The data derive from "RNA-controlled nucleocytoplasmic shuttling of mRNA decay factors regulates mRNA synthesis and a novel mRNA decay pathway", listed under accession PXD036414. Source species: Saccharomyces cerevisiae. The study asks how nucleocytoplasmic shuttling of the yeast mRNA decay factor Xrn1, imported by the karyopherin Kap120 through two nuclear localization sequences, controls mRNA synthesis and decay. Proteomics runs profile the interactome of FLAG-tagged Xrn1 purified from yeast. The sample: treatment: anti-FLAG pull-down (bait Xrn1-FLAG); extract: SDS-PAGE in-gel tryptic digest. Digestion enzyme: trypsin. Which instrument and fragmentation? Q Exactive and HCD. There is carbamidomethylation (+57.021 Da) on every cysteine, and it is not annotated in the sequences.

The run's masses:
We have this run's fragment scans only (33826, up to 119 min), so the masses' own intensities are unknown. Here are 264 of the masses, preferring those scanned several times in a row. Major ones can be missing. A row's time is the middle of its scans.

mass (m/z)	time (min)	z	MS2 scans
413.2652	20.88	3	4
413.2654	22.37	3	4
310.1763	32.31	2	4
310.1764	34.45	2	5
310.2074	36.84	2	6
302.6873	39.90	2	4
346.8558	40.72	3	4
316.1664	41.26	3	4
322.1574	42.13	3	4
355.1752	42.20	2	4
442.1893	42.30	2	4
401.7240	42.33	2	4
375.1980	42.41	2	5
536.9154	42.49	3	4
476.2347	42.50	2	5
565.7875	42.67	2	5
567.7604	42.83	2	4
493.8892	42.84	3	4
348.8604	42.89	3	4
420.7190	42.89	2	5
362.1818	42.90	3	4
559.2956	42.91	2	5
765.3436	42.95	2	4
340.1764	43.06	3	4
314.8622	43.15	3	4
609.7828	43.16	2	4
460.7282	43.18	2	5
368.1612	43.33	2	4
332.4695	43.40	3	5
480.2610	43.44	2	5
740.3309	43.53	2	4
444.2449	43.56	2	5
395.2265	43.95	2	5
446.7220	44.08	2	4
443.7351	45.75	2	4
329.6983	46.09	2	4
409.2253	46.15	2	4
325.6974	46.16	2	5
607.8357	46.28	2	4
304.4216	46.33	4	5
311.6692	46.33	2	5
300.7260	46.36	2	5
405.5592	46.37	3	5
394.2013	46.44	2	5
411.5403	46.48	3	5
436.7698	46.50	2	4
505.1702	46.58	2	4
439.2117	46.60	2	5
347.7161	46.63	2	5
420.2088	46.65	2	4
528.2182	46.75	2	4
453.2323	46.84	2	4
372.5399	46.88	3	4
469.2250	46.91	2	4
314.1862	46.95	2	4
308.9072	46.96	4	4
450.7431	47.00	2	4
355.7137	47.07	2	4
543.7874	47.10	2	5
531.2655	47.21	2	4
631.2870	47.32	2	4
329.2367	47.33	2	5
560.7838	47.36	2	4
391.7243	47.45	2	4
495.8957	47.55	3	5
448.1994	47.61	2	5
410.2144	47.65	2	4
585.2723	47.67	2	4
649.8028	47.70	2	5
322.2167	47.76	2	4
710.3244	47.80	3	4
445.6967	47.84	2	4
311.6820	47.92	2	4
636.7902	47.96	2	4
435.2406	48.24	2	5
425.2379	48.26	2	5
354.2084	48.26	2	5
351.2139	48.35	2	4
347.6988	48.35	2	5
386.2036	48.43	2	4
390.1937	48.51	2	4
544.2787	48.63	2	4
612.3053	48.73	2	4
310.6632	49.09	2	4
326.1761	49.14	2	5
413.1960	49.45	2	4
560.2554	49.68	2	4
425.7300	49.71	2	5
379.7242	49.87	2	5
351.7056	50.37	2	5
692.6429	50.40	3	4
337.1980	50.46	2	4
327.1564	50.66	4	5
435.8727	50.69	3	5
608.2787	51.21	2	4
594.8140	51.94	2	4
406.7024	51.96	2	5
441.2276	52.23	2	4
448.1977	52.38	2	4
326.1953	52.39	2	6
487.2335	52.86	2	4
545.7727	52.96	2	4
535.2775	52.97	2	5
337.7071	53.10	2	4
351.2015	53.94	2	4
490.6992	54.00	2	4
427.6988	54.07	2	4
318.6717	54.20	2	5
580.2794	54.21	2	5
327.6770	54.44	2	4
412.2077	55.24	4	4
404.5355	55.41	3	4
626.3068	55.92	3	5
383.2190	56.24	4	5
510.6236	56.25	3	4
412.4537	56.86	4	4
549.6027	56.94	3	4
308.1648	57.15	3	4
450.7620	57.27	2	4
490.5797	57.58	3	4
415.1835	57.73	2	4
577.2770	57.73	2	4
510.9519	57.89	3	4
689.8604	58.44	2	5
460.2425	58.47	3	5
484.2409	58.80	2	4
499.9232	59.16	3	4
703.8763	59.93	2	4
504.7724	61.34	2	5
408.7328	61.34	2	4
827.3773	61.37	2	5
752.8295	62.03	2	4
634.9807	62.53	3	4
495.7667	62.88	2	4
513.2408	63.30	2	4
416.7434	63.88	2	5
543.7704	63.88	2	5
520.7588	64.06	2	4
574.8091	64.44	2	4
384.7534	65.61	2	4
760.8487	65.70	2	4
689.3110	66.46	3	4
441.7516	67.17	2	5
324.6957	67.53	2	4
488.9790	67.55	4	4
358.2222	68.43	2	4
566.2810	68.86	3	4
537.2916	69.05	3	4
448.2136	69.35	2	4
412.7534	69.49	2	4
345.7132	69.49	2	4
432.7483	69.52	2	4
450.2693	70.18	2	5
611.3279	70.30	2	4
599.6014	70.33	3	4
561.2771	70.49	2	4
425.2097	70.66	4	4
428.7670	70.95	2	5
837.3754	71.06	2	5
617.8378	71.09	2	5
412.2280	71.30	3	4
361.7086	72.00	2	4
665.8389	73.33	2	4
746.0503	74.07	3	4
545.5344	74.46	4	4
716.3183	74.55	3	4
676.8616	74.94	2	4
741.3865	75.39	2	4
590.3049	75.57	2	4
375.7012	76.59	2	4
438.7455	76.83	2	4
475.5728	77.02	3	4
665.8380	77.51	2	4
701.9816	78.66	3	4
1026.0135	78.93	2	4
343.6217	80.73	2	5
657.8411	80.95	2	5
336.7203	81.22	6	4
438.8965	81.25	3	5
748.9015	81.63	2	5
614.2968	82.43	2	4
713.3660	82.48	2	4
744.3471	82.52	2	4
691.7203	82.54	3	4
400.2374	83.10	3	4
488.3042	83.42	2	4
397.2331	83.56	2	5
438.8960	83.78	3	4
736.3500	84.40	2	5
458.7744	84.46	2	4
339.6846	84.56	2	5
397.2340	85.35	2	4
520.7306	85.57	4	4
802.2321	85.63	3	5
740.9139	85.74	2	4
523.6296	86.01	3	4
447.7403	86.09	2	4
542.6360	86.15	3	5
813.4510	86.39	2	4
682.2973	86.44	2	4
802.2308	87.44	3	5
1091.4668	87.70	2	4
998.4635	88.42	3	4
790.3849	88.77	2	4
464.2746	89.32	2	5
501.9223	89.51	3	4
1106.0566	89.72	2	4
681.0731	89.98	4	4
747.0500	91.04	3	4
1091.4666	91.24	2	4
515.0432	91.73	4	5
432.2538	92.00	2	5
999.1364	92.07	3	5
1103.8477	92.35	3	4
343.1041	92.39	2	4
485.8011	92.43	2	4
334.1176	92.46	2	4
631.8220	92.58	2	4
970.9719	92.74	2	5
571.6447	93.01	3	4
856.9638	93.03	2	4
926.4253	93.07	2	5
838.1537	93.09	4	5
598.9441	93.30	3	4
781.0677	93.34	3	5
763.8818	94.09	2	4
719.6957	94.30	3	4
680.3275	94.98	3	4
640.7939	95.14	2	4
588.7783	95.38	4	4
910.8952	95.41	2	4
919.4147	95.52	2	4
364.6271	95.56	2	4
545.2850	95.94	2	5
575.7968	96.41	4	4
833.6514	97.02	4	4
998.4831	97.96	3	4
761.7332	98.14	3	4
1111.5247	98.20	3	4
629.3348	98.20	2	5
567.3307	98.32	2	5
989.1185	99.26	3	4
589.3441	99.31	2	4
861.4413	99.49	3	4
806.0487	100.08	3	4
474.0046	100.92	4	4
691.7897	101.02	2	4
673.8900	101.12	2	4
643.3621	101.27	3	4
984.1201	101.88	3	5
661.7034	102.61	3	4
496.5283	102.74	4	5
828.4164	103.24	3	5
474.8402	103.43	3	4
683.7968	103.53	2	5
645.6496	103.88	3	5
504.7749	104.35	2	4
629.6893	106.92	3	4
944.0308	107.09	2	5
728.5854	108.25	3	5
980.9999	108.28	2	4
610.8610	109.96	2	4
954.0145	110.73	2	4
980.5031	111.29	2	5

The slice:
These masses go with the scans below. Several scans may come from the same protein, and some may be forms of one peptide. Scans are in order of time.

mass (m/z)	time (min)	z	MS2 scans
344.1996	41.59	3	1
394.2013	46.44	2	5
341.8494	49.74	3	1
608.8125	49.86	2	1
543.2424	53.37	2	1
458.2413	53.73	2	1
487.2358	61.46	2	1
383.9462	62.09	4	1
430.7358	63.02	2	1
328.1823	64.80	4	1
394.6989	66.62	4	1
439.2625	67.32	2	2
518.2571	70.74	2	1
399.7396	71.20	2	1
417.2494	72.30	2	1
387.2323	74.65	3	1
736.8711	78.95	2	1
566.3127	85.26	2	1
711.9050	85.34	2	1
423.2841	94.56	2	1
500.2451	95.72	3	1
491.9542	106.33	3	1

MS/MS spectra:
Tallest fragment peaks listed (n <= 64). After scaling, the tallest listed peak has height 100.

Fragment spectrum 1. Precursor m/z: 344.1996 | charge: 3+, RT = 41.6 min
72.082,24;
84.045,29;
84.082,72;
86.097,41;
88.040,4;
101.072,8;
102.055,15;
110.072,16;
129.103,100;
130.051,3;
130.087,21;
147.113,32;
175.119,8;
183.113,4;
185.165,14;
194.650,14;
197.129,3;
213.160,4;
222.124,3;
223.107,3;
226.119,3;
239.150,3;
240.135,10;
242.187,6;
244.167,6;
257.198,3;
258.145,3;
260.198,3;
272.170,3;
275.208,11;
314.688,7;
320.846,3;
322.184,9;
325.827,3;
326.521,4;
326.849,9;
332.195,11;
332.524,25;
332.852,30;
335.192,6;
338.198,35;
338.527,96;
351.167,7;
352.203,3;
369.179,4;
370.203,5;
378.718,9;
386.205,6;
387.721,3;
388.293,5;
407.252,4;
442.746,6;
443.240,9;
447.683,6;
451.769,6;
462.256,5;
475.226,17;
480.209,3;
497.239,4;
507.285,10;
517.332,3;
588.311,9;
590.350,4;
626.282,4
Peptide call: QKEQELKK [fairly confident, 90%]
What each peak is: 84.045 -> imm(E-H2O); 84.082 -> imm(K-NH3); 86.097 -> imm(L/I); 101.072 -> a1; 102.055 -> imm(E); 129.103 -> y1-H2O; 130.087 -> y1-NH3; 147.113 -> y1; 194.650 -> y3^2; 239.150 -> b2-H2O; 240.135 -> b2-NH3; 257.198 -> y2-H2O; 275.208 -> y2; 314.688 -> y5-NH3^2; 338.198 -> precursor-H2O^3; 338.527 -> precursor-NH3^3; 369.179 -> b3-NH3; 378.718 -> y6-H2O^2; 386.205 -> b3; 387.721 -> y6^2; 388.293 -> y3; 442.746 -> b7^2; 451.769 -> y7^2; 497.239 -> b4-NH3; 517.332 -> y4; 626.282 -> b5-NH3

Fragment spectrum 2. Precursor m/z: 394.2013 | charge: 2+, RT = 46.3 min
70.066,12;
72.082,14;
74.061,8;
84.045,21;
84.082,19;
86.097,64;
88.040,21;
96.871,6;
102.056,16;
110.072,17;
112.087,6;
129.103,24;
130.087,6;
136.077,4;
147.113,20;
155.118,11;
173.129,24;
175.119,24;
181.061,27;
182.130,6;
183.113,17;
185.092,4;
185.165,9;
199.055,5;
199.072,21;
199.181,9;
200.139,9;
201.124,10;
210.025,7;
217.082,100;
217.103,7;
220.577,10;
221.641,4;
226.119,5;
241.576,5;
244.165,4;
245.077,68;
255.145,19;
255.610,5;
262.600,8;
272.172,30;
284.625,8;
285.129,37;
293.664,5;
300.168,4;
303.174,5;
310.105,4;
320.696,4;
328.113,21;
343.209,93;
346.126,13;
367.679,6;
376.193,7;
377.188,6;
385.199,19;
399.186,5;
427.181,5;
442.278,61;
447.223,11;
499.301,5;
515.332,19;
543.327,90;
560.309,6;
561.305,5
Peptide call: DETVAPR [confident, 99%]
What each peak is: 70.066 -> imm(P); 72.082 -> imm(V); 74.061 -> imm(T); 84.045 -> imm(E-H2O); 88.040 -> a1; 102.056 -> imm(E); 112.087 -> imm(R-NH3); 173.129 -> int TV-CO; 175.119 -> y1; 183.113 -> int TV-H2O; 201.124 -> int TV; 217.082 -> a2; 221.641 -> y4^2; 245.077 -> b2; 255.145 -> y2-NH3; 272.172 -> y2; 328.113 -> b3-H2O; 343.209 -> y3; 346.126 -> b3; 385.199 -> precursor-H2O^2; 427.181 -> b4-H2O; 442.278 -> y4; 543.327 -> y5

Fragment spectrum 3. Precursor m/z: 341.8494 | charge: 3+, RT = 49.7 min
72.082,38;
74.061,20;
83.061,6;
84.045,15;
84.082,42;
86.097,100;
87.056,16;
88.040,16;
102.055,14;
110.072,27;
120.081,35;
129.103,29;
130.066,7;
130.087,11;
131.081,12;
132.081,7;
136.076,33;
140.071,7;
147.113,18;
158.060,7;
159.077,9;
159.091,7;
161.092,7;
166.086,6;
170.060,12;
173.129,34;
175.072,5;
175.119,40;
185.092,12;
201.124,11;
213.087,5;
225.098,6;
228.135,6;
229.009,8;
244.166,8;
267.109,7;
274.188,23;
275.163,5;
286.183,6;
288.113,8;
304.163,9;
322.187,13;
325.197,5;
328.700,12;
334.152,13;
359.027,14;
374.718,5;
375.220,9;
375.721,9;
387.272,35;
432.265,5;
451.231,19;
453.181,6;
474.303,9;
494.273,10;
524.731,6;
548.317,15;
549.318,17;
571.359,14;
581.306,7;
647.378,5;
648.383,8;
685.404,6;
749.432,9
Peptide call: NSHNPSLVR [confident, 99%]
What each peak is: 72.082 -> imm(V); 86.097 -> imm(L/I); 87.056 -> a1; 110.072 -> imm(H); 175.119 -> y1; 267.109 -> b5-NH3^2; 274.188 -> y2; 286.183 -> y5^2; 387.272 -> y3; 453.181 -> b4; 474.303 -> y4; 571.359 -> y5; 685.404 -> y6

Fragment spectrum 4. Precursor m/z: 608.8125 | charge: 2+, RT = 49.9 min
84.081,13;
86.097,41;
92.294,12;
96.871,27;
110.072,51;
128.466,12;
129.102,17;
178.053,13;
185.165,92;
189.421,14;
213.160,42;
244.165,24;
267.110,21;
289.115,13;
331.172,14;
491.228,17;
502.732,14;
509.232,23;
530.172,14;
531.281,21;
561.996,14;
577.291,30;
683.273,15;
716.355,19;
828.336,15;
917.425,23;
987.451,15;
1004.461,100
Peptide call: VLSSNNAGETPK [fairly confident, 90%]
What each peak is: 84.081 -> imm(K-NH3); 86.097 -> imm(L/I); 129.102 -> y1-H2O; 185.165 -> a2; 213.160 -> b2; 244.165 -> y2; 289.115 -> int SSN; 502.732 -> y10^2; 531.281 -> y5; 716.355 -> y7; 917.425 -> y9; 987.451 -> y10-NH3; 1004.461 -> y10

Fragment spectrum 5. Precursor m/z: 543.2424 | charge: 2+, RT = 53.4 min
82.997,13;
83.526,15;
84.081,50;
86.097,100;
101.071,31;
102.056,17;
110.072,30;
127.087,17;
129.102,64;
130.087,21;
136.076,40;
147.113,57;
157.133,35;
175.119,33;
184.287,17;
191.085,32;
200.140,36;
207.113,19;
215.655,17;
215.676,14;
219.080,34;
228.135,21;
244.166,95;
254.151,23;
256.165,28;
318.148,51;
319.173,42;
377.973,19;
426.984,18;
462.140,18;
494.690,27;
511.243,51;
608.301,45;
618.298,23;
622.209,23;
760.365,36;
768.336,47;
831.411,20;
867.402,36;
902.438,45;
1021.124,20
Peptide call: M[Oxidation]AVCPNYSK [confident, 99%]
What each peak is: 84.081 -> imm(K-NH3); 129.102 -> y1-H2O; 130.087 -> y1-NH3; 136.076 -> imm(Y); 147.113 -> y1; 191.085 -> a2; 219.080 -> b2; 254.151 -> b3-CH4SO; 318.148 -> b3; 511.243 -> precursor-CH4SO^2; 608.301 -> y5; 768.336 -> y6; 867.402 -> y7

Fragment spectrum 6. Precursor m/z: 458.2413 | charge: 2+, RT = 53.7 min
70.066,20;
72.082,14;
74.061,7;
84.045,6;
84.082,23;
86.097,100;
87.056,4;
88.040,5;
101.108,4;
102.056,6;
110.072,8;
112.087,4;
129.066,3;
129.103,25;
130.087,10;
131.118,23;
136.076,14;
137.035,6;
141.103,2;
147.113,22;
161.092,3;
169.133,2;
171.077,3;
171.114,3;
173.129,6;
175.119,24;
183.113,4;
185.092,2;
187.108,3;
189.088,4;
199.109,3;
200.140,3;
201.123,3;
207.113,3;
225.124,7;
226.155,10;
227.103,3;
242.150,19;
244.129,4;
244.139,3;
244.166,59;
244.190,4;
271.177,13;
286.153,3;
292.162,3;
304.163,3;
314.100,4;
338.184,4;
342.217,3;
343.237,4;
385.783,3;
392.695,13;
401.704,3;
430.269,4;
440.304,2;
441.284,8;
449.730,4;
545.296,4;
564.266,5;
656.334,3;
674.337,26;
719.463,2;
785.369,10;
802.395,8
Peptide call: LQEDSVPK [confident, 99%]
What each peak is: 70.066 -> imm(P); 72.082 -> imm(V); 84.045 -> imm(E-H2O); 84.082 -> imm(K-NH3); 86.097 -> imm(L/I); 88.040 -> imm(D); 101.108 -> imm(K); 102.056 -> imm(E); 129.103 -> y1-H2O; 130.087 -> y1-NH3; 147.113 -> y1; 187.108 -> int SV; 225.124 -> b2-NH3; 226.155 -> y2-H2O; 242.150 -> b2; 244.166 -> y2; 343.237 -> y3; 392.695 -> y7-H2O^2; 401.704 -> y7^2; 430.269 -> y4; 449.730 -> precursor-NH3^2; 545.296 -> y5; 656.334 -> y6-H2O; 674.337 -> y6; 785.369 -> y7-NH3; 802.395 -> y7

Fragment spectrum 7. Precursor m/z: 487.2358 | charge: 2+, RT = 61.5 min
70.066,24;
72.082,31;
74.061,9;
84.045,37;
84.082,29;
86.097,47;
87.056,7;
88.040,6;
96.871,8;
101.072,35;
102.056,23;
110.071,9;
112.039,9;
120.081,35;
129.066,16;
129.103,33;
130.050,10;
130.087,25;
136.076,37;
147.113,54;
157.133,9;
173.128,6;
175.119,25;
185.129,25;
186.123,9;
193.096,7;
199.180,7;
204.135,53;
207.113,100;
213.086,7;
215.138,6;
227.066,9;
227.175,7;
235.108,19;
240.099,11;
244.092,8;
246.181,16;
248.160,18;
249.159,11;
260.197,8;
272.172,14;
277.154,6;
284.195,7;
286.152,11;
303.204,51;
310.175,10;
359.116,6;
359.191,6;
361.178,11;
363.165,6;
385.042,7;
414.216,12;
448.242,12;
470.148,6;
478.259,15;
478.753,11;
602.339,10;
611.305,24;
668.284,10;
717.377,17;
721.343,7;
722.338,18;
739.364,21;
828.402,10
Peptide call: SFQYAETK [confident, 99%]
What each peak is: 74.061 -> imm(T); 84.045 -> imm(E-H2O); 84.082 -> imm(K-NH3); 101.072 -> imm(Q); 102.056 -> imm(E); 120.081 -> imm(F); 129.103 -> y1-H2O; 130.087 -> y1-NH3; 136.076 -> imm(Y); 147.113 -> y1; 207.113 -> a2; 235.108 -> b2; 248.160 -> y2; 359.191 -> y3-H2O; 361.178 -> y6-H2O^2; 363.165 -> b3; 448.242 -> y4; 611.305 -> y5; 722.338 -> y6-NH3; 739.364 -> y6

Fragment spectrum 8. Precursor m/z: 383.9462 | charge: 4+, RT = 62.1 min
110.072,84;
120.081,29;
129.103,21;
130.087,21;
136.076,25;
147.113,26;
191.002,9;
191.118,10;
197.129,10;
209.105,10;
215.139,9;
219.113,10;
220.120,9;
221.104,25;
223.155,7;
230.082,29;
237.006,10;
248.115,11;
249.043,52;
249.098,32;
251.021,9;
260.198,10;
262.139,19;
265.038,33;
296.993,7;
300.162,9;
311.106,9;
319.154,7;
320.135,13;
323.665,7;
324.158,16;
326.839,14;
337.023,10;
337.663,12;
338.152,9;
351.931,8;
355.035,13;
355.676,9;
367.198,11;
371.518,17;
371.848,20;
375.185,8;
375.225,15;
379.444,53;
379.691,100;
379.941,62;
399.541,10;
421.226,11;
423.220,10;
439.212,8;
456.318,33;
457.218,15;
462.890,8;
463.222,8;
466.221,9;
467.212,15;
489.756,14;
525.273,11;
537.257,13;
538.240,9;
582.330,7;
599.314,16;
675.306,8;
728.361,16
Peptide call: QHAFAHIESHLDK [confident, 99%]
What each peak is: 110.072 -> imm(H); 120.081 -> imm(F); 129.103 -> y1-H2O; 130.087 -> y1-NH3; 147.113 -> y1; 191.118 -> int AF-CO; 209.105 -> int HA; 219.113 -> int AF; 248.115 -> b2-H2O; 249.098 -> b2-NH3; 262.139 -> y2; 300.162 -> y5^2; 319.154 -> b3-H2O; 320.135 -> b3-NH3; 326.839 -> y8^3; 337.663 -> b6-H2O^2; 338.152 -> b6-NH3^2; 351.931 -> y12^4; 355.676 -> y6-H2O^2; 375.225 -> y3; 379.444 -> precursor-H2O^4; 379.691 -> precursor-NH3^4; 379.941 -> precursor-NH3^4 isotope; 399.541 -> y10^3; 421.226 -> y7^2; 423.220 -> y11^3; 462.890 -> b12^3; 463.222 -> b12^3 isotope; 466.221 -> b4-H2O; 489.756 -> y8^2; 525.273 -> y9^2; 537.257 -> b5-H2O; 538.240 -> b5-NH3; 599.314 -> y5; 675.306 -> b6-NH3; 728.361 -> y6

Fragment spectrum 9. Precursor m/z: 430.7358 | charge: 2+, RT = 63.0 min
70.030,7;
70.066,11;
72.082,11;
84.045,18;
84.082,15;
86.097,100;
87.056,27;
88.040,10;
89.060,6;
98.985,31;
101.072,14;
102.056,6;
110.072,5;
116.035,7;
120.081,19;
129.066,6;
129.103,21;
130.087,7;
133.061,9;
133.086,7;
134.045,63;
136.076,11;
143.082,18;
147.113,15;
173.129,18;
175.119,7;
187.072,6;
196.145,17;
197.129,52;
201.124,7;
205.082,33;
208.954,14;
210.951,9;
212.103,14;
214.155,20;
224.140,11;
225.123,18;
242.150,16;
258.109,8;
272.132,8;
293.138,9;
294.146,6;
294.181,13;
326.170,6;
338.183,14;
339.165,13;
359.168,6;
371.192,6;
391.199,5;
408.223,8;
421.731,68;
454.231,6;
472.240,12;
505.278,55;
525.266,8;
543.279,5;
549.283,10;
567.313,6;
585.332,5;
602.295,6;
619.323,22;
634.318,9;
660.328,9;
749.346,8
Peptide call: QLNPNFK [confident, 99%]
What each peak is: 70.066 -> imm(P); 84.045 -> imm(Q-NH3); 84.082 -> imm(K-NH3); 86.097 -> imm(L/I); 87.056 -> imm(N); 101.072 -> a1; 120.081 -> imm(F); 129.103 -> y1-H2O; 130.087 -> y1-NH3; 147.113 -> y1; 212.103 -> int NP; 214.155 -> a2; 224.140 -> b2-H2O; 225.123 -> b2-NH3; 242.150 -> b2; 294.181 -> y2; 338.183 -> b3-H2O; 339.165 -> b3-NH3; 391.199 -> y3-NH3; 408.223 -> y3; 421.731 -> precursor-H2O^2; 505.278 -> y4; 549.283 -> b5-H2O; 602.295 -> y5-NH3; 619.323 -> y5

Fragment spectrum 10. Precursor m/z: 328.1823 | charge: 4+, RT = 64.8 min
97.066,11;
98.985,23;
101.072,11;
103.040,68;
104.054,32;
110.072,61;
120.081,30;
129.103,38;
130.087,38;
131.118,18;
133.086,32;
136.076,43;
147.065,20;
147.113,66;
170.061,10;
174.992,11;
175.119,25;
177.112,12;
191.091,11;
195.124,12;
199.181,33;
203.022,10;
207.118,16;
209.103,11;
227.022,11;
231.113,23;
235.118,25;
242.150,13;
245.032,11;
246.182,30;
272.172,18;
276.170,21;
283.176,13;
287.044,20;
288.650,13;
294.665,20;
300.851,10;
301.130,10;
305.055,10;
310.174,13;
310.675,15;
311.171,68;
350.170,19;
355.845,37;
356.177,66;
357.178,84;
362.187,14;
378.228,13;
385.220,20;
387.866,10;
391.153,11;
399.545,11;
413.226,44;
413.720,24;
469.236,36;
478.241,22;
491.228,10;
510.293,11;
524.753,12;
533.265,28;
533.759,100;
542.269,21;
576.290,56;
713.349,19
Peptide call: LLQEIHYHTR [confident, 99%]
What each peak is: 101.072 -> imm(Q); 110.072 -> imm(H); 136.076 -> imm(Y); 175.119 -> y1; 199.181 -> a2; 207.118 -> y3^2; 276.170 -> y2; 288.650 -> y4^2; 357.178 -> y5^2; 399.545 -> y9^3; 413.226 -> y3; 413.720 -> y6^2; 469.236 -> y7-H2O^2; 478.241 -> y7^2; 533.265 -> y8-H2O^2; 533.759 -> y8-NH3^2; 542.269 -> y8^2; 576.290 -> y4; 713.349 -> y5

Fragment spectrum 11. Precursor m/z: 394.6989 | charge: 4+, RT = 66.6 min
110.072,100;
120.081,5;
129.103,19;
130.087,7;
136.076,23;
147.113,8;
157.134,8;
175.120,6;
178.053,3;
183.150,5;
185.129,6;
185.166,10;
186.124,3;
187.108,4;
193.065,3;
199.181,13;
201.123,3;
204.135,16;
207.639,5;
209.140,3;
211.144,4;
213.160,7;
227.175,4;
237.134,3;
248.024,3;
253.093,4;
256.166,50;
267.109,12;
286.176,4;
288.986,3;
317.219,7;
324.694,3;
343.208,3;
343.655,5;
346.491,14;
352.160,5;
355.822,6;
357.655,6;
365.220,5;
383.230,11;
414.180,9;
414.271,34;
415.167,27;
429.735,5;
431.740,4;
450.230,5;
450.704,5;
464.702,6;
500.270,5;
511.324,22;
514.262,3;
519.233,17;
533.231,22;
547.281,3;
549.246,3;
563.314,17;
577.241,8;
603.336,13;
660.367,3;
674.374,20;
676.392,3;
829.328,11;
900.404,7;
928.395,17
Peptide call: HEFYHDVHPPLGK [confident, 99%]
What each peak is: 110.072 -> imm(H); 120.081 -> imm(F); 129.103 -> y1-H2O; 130.087 -> y1-NH3; 136.076 -> imm(Y); 147.113 -> y1; 183.150 -> int PL-CO; 186.124 -> y2-H2O; 187.108 -> y2-NH3; 204.135 -> y2; 207.639 -> y4^2; 209.140 -> int VH-CO; 211.144 -> int PL; 237.134 -> int VH; 253.093 -> int HD; 256.166 -> y5^2; 267.109 -> b2; 317.219 -> y3; 324.694 -> y6^2; 352.160 -> int HDV; 355.822 -> b8^3; 357.655 -> b5^2; 365.220 -> int PPLG; 414.180 -> b3; 414.271 -> y4; 415.167 -> b6^2; 431.740 -> y8^2; 464.702 -> b7^2; 500.270 -> y9^2; 511.324 -> y5; 533.231 -> b8^2; 549.246 -> a4; 577.241 -> b4; 829.328 -> b6; 900.404 -> a7; 928.395 -> b7

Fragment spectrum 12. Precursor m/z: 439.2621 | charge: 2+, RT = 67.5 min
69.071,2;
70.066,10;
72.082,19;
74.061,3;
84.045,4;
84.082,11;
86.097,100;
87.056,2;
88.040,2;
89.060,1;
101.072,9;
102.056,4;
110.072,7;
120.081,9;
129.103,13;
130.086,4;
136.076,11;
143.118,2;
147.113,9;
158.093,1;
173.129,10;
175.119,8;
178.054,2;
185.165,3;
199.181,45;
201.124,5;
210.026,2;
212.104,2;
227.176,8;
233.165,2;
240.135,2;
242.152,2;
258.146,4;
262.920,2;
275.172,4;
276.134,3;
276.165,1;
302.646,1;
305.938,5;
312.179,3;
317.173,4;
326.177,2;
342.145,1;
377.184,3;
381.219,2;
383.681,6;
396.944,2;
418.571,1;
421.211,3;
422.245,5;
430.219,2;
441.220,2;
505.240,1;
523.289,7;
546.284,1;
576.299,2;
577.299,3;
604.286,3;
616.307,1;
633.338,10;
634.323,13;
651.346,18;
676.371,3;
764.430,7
Peptide call: LLQTFQK [confident, 99%]
What each peak is: 74.061 -> imm(T); 84.045 -> imm(Q-NH3); 84.082 -> imm(K-NH3); 86.097 -> imm(L/I); 101.072 -> imm(Q); 120.081 -> imm(F); 129.103 -> y1-H2O; 130.086 -> y1-NH3; 147.113 -> y1; 199.181 -> a2; 227.176 -> b2; 242.152 -> int LQ; 258.146 -> y2-NH3; 275.172 -> y2; 276.134 -> int FQ; 317.173 -> y5-H2O^2; 326.177 -> y5^2; 377.184 -> int QTF; 422.245 -> y3; 505.240 -> int QTFQ; 523.289 -> y4; 633.338 -> y5-H2O; 634.323 -> y5-NH3; 651.346 -> y5; 764.430 -> y6

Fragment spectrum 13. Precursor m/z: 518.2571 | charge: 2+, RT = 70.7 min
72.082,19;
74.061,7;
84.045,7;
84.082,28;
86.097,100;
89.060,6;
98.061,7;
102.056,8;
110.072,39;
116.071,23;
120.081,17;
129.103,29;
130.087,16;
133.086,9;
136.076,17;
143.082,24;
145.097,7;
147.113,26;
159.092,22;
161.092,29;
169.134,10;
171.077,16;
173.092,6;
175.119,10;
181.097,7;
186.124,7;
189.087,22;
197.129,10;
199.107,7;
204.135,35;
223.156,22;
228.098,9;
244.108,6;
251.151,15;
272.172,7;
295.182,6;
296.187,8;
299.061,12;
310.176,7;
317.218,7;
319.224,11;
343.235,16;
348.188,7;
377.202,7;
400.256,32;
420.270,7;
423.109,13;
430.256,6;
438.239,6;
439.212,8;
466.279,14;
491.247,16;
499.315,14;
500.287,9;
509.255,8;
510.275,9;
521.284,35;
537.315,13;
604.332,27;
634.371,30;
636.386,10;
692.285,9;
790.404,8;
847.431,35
Peptide call: STGWLNTEK [confident, 99%]
What each peak is: 74.061 -> imm(T); 84.045 -> imm(E-H2O); 84.082 -> imm(K-NH3); 86.097 -> imm(L/I); 102.056 -> imm(E); 129.103 -> y1-H2O; 130.087 -> y1-NH3; 147.113 -> y1; 159.092 -> imm(W); 161.092 -> a2; 171.077 -> b2-H2O; 189.087 -> b2; 228.098 -> b3-H2O; 377.202 -> y3; 491.247 -> y4; 509.255 -> precursor-H2O^2; 604.332 -> y5; 790.404 -> y6; 847.431 -> y7

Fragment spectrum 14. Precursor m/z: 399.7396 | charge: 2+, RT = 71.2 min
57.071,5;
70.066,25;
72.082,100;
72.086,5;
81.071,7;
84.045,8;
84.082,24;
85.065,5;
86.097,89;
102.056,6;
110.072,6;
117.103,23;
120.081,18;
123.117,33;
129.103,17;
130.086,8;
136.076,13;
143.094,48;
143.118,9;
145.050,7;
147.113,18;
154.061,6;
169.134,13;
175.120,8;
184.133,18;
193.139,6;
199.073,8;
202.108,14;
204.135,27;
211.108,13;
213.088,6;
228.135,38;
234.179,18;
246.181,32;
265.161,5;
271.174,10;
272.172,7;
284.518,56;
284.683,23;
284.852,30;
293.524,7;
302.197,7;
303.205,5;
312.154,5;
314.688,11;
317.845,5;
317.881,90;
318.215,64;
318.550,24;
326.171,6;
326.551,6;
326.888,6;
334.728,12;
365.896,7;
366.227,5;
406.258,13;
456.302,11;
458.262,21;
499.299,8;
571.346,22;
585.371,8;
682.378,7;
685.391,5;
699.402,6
Peptide call: VQLPDVK [confident, 99%]
What each peak is: 70.066 -> imm(P); 72.082 -> imm(V); 84.045 -> imm(Q-NH3); 84.082 -> imm(K-NH3); 86.097 -> imm(L/I); 129.103 -> y1-H2O; 130.086 -> y1-NH3; 147.113 -> y1; 211.108 -> b2-NH3; 228.135 -> b2; 246.181 -> y2; 312.154 -> int PDV; 326.171 -> int LPD; 458.262 -> y4; 571.346 -> y5; 682.378 -> y6-NH3; 699.402 -> y6

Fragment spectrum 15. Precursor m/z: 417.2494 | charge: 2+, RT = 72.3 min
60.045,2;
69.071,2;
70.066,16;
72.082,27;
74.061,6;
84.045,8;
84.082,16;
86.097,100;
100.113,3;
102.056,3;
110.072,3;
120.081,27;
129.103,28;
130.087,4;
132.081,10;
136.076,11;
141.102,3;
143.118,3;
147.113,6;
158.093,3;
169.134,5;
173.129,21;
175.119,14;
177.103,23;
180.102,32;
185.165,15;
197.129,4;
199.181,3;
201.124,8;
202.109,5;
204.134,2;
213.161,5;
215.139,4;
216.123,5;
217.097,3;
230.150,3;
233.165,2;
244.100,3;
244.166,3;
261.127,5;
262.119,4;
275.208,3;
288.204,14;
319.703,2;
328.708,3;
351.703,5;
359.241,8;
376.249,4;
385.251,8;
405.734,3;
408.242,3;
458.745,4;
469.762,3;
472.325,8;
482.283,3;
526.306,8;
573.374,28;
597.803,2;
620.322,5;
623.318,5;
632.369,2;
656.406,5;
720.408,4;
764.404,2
Peptide call: LM[Oxidation]TIAIR [confident, 99%]
What each peak is: 74.061 -> imm(T); 86.097 -> imm(L/I); 158.093 -> y1-NH3; 175.119 -> y1; 197.129 -> b2-CH4SO; 261.127 -> b2; 288.204 -> y2; 351.703 -> y6-H2O^2; 359.241 -> y3; 385.251 -> precursor-CH4SO^2; 408.242 -> precursor-H2O^2; 472.325 -> y4; 573.374 -> y5; 656.406 -> y6-CH4SO; 720.408 -> y6

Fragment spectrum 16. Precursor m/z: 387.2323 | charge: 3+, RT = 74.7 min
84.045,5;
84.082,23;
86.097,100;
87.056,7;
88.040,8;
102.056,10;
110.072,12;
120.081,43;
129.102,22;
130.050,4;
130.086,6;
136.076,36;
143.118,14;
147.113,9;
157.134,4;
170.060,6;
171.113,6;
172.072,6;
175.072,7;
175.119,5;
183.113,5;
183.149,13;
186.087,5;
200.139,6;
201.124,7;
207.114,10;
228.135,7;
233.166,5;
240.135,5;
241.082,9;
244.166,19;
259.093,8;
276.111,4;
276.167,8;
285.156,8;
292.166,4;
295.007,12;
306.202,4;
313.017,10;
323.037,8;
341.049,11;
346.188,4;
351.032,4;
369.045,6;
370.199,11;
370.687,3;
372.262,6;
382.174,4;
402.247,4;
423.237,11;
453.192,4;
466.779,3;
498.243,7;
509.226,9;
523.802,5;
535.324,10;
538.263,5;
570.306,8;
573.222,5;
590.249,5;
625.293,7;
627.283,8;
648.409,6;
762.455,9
Peptide call: LNGLNLYKPK [confident, 99%]
What each peak is: 84.082 -> imm(K-NH3); 86.097 -> imm(L/I); 87.056 -> imm(N); 129.102 -> y1-H2O; 130.086 -> y1-NH3; 136.076 -> imm(Y); 147.113 -> y1; 200.139 -> a2; 228.135 -> b2; 244.166 -> y2; 285.156 -> b3; 372.262 -> y3; 466.779 -> y8^2; 523.802 -> y9^2; 535.324 -> y4; 648.409 -> y5; 762.455 -> y6

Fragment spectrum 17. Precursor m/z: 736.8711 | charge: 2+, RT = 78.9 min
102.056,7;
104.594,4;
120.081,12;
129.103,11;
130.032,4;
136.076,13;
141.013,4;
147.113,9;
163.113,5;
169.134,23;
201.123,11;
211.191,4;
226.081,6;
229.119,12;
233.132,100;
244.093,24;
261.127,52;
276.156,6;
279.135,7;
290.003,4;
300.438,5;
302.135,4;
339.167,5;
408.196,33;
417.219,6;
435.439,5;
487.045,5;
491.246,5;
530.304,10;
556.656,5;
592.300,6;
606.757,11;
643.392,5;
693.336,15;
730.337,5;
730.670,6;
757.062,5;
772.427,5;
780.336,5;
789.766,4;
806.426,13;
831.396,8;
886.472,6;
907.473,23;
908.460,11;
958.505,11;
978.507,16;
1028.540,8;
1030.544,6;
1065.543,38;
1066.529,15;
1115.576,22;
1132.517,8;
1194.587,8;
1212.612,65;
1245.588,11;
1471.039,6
Peptide call: M[Oxidation]IFSATLTTNTEK [confident, 99%]
What each peak is: 102.056 -> imm(E); 120.081 -> imm(F); 129.103 -> y1-H2O; 147.113 -> y1; 233.132 -> a2; 261.127 -> b2; 276.156 -> y2; 408.196 -> b3; 491.246 -> y4; 592.300 -> y5; 693.336 -> y6; 806.426 -> y7; 907.473 -> y8; 978.507 -> y9; 1065.543 -> y10; 1212.612 -> y11

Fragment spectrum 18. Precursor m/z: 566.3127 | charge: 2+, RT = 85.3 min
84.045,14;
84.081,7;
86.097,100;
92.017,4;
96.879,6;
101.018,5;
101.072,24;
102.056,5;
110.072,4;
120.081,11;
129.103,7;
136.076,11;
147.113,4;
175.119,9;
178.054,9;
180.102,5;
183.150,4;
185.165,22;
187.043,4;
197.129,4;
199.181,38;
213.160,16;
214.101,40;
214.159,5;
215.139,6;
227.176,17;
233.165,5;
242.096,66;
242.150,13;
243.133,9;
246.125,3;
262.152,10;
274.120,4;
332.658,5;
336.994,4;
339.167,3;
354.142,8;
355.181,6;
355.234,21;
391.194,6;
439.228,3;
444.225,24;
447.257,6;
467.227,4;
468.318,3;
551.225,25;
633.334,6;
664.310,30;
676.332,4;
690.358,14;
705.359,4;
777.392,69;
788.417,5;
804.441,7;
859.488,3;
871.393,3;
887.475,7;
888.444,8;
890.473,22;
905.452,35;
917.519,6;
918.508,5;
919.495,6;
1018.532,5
Peptide call: LLQLICESR [confident, 99%]
What each peak is: 84.045 -> imm(E-H2O); 86.097 -> imm(L/I); 101.072 -> imm(Q); 102.056 -> imm(E); 175.119 -> y1; 199.181 -> a2; 227.176 -> b2; 242.150 -> int LQ; 262.152 -> y2; 274.120 -> int IC; 332.658 -> y5^2; 355.234 -> b3; 391.194 -> y3; 444.225 -> y7-H2O^2; 468.318 -> b4; 551.225 -> y4; 664.310 -> y5; 777.392 -> y6; 905.452 -> y7; 1018.532 -> y8

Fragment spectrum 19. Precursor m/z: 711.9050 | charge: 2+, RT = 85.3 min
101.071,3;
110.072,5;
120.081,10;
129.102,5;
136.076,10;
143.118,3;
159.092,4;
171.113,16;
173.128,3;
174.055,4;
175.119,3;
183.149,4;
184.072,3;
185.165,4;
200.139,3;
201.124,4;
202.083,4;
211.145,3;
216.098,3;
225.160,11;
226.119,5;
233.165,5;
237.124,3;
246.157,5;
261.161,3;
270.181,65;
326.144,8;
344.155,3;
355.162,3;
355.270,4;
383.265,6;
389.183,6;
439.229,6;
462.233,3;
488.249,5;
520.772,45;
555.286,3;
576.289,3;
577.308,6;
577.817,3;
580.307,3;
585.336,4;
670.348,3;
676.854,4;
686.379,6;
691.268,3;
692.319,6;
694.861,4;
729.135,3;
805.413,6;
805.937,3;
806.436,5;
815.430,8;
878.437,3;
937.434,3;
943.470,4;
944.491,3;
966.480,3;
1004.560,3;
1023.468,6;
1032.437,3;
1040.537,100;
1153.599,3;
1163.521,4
Peptide call: GLVIPQETPIEAR [confident, 99%]
What each peak is: 101.071 -> imm(Q); 143.118 -> a2; 171.113 -> b2; 175.119 -> y1; 183.149 -> int IP-CO; 211.145 -> int IP; 226.119 -> int PQ; 246.157 -> y2; 270.181 -> b3; 355.162 -> int PQE; 355.270 -> a4; 383.265 -> b4; 520.772 -> y9^2; 577.308 -> y10^2; 585.336 -> y5; 686.379 -> y6; 815.430 -> y7; 1040.537 -> y9

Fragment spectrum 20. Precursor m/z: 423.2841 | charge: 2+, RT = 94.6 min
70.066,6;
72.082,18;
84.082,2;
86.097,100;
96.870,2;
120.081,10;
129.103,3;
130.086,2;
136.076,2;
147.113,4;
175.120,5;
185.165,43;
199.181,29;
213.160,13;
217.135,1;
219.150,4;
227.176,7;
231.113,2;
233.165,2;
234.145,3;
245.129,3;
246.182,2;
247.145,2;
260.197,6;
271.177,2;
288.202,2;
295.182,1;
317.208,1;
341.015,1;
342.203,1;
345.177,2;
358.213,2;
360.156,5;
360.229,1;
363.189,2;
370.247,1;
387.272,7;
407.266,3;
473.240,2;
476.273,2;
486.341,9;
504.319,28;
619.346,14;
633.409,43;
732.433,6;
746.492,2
Peptide call: VIFVVLR [confident, 99%]
What each peak is: 72.082 -> imm(V); 86.097 -> imm(L/I); 120.081 -> imm(F); 175.120 -> y1; 185.165 -> a2; 213.160 -> b2; 219.150 -> int FV-CO; 247.145 -> int FV; 271.177 -> y2-NH3; 288.202 -> y2; 317.208 -> y5^2; 360.229 -> b3; 370.247 -> y3-NH3; 387.272 -> y3; 486.341 -> y4; 633.409 -> y5; 746.492 -> y6

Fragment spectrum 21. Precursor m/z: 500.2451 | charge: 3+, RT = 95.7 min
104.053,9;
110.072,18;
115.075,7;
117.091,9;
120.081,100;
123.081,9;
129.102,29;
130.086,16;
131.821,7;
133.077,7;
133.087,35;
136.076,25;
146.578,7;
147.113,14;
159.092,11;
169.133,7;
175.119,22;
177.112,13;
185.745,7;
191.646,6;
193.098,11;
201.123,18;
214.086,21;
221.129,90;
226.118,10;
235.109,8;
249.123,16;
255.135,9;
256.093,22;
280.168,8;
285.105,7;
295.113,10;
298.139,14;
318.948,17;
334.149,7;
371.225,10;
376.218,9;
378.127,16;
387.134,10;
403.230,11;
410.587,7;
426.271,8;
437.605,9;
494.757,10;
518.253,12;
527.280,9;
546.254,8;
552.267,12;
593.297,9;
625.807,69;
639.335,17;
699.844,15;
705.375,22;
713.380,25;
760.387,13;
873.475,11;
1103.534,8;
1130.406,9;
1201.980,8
Peptide call: TFFDDLNKDLDR [confident, 99%]
What each peak is: 120.081 -> imm(F); 175.119 -> y1; 221.129 -> a2; 249.123 -> b2; 378.127 -> int FDD; 403.230 -> y3; 494.757 -> y8^2; 518.253 -> y4; 552.267 -> y9^2; 625.807 -> y10^2; 760.387 -> y6; 873.475 -> y7; 1103.534 -> y9

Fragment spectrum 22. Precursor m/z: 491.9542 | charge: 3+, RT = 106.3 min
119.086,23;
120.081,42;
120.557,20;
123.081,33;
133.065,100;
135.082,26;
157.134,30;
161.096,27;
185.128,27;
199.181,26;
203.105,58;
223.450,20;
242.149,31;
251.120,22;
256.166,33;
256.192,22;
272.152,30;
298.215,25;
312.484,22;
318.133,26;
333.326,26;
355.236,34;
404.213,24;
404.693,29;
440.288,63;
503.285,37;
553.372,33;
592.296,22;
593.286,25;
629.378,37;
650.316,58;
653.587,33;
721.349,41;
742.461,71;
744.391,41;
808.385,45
Peptide call: IAILAAISAM[Oxidation]VDAAK [fairly confident, 90%]
What each peak is: 157.134 -> a2; 185.128 -> b2; 256.166 -> int LAA; 298.215 -> b3; 404.213 -> y4; 404.693 -> y8^2; 503.285 -> y5; 553.372 -> b6; 650.316 -> y6; 721.349 -> y7; 744.391 -> y8-CH4SO; 808.385 -> y8

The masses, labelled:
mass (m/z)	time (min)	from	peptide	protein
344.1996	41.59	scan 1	QKEQELKK	DED81
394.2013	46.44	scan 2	DETVAPR	YEF3
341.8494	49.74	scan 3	NSHNPSLVR	YLR419W
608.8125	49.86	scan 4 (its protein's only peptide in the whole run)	VLSSNNAGETPK	PKH3 (rests on one peptide)
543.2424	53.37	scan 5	M[Oxidation]AVCPNYSK	ARO9
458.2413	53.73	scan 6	LQEDSVPK	UBP10
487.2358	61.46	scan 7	SFQYAETK	ARO9
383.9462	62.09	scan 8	QHAFAHIESHLDK	YEF3 (or a close relative)
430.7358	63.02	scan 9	QLNPNFK	DED81
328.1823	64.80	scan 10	LLQEIHYHTR	RFC1
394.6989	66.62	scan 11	HEFYHDVHPPLGK	PMT2 (or a close relative)
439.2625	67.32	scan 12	LLQTFQK	TMA64
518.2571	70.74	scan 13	STGWLNTEK	DBP6
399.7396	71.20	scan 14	VQLPDVK	YLR419W
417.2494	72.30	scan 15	LM[Oxidation]TIAIR	RFC1
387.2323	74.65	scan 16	LNGLNLYKPK	DBP6
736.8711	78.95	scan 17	M[Oxidation]IFSATLTTNTEK	DBP6
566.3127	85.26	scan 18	LLQLICESR	DBP6
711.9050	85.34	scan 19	GLVIPQETPIEAR	YLR419W
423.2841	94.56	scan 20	VIFVVLR	DED81
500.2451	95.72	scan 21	TFFDDLNKDLDR	DBP6
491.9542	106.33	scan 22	IAILAAISAM[Oxidation]VDAAK	YEF3

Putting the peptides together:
- Scans 1, 9 and 20: 3 peptides of Asparagine--tRNA ligase, cytoplasmic (DED81, P38707). These scans cover residues 81-88, 147-153 and 382-388 of its 554 residues.
- Scans 2, 8 and 22: 3 peptides of Elongation factor 3A (YEF3, P16521). These scans cover residues 147-161, 351-357 and 738-750 of its 1044 residues. 1 of the peptides could also come from a close relative.
- Scans 3, 14 and 19: 3 peptides of Putative ATP-dependent RNA helicase YLR419W (YLR419W, Q06698). These scans cover residues 124-136, 249-257 and 1220-1226 of its 1435 residues.
- Scans 5 and 7: 2 peptides of Aromatic amino acid aminotransferase 2 (ARO9, P38840). These scans cover residues 99-106 and 466-474 of its 513 residues.
- Scans 10 and 15: 2 peptides of Replication factor C subunit 1 (RFC1, P38630). These scans cover residues 487-493 and 682-691 of its 861 residues.
- Scans 13, 16, 17, 18 and 21: 5 peptides of ATP-dependent RNA helicase DBP6 (DBP6, P53734). These scans cover residues 155-163, 377-399, 467-475 and 579-590 of its 629 residues.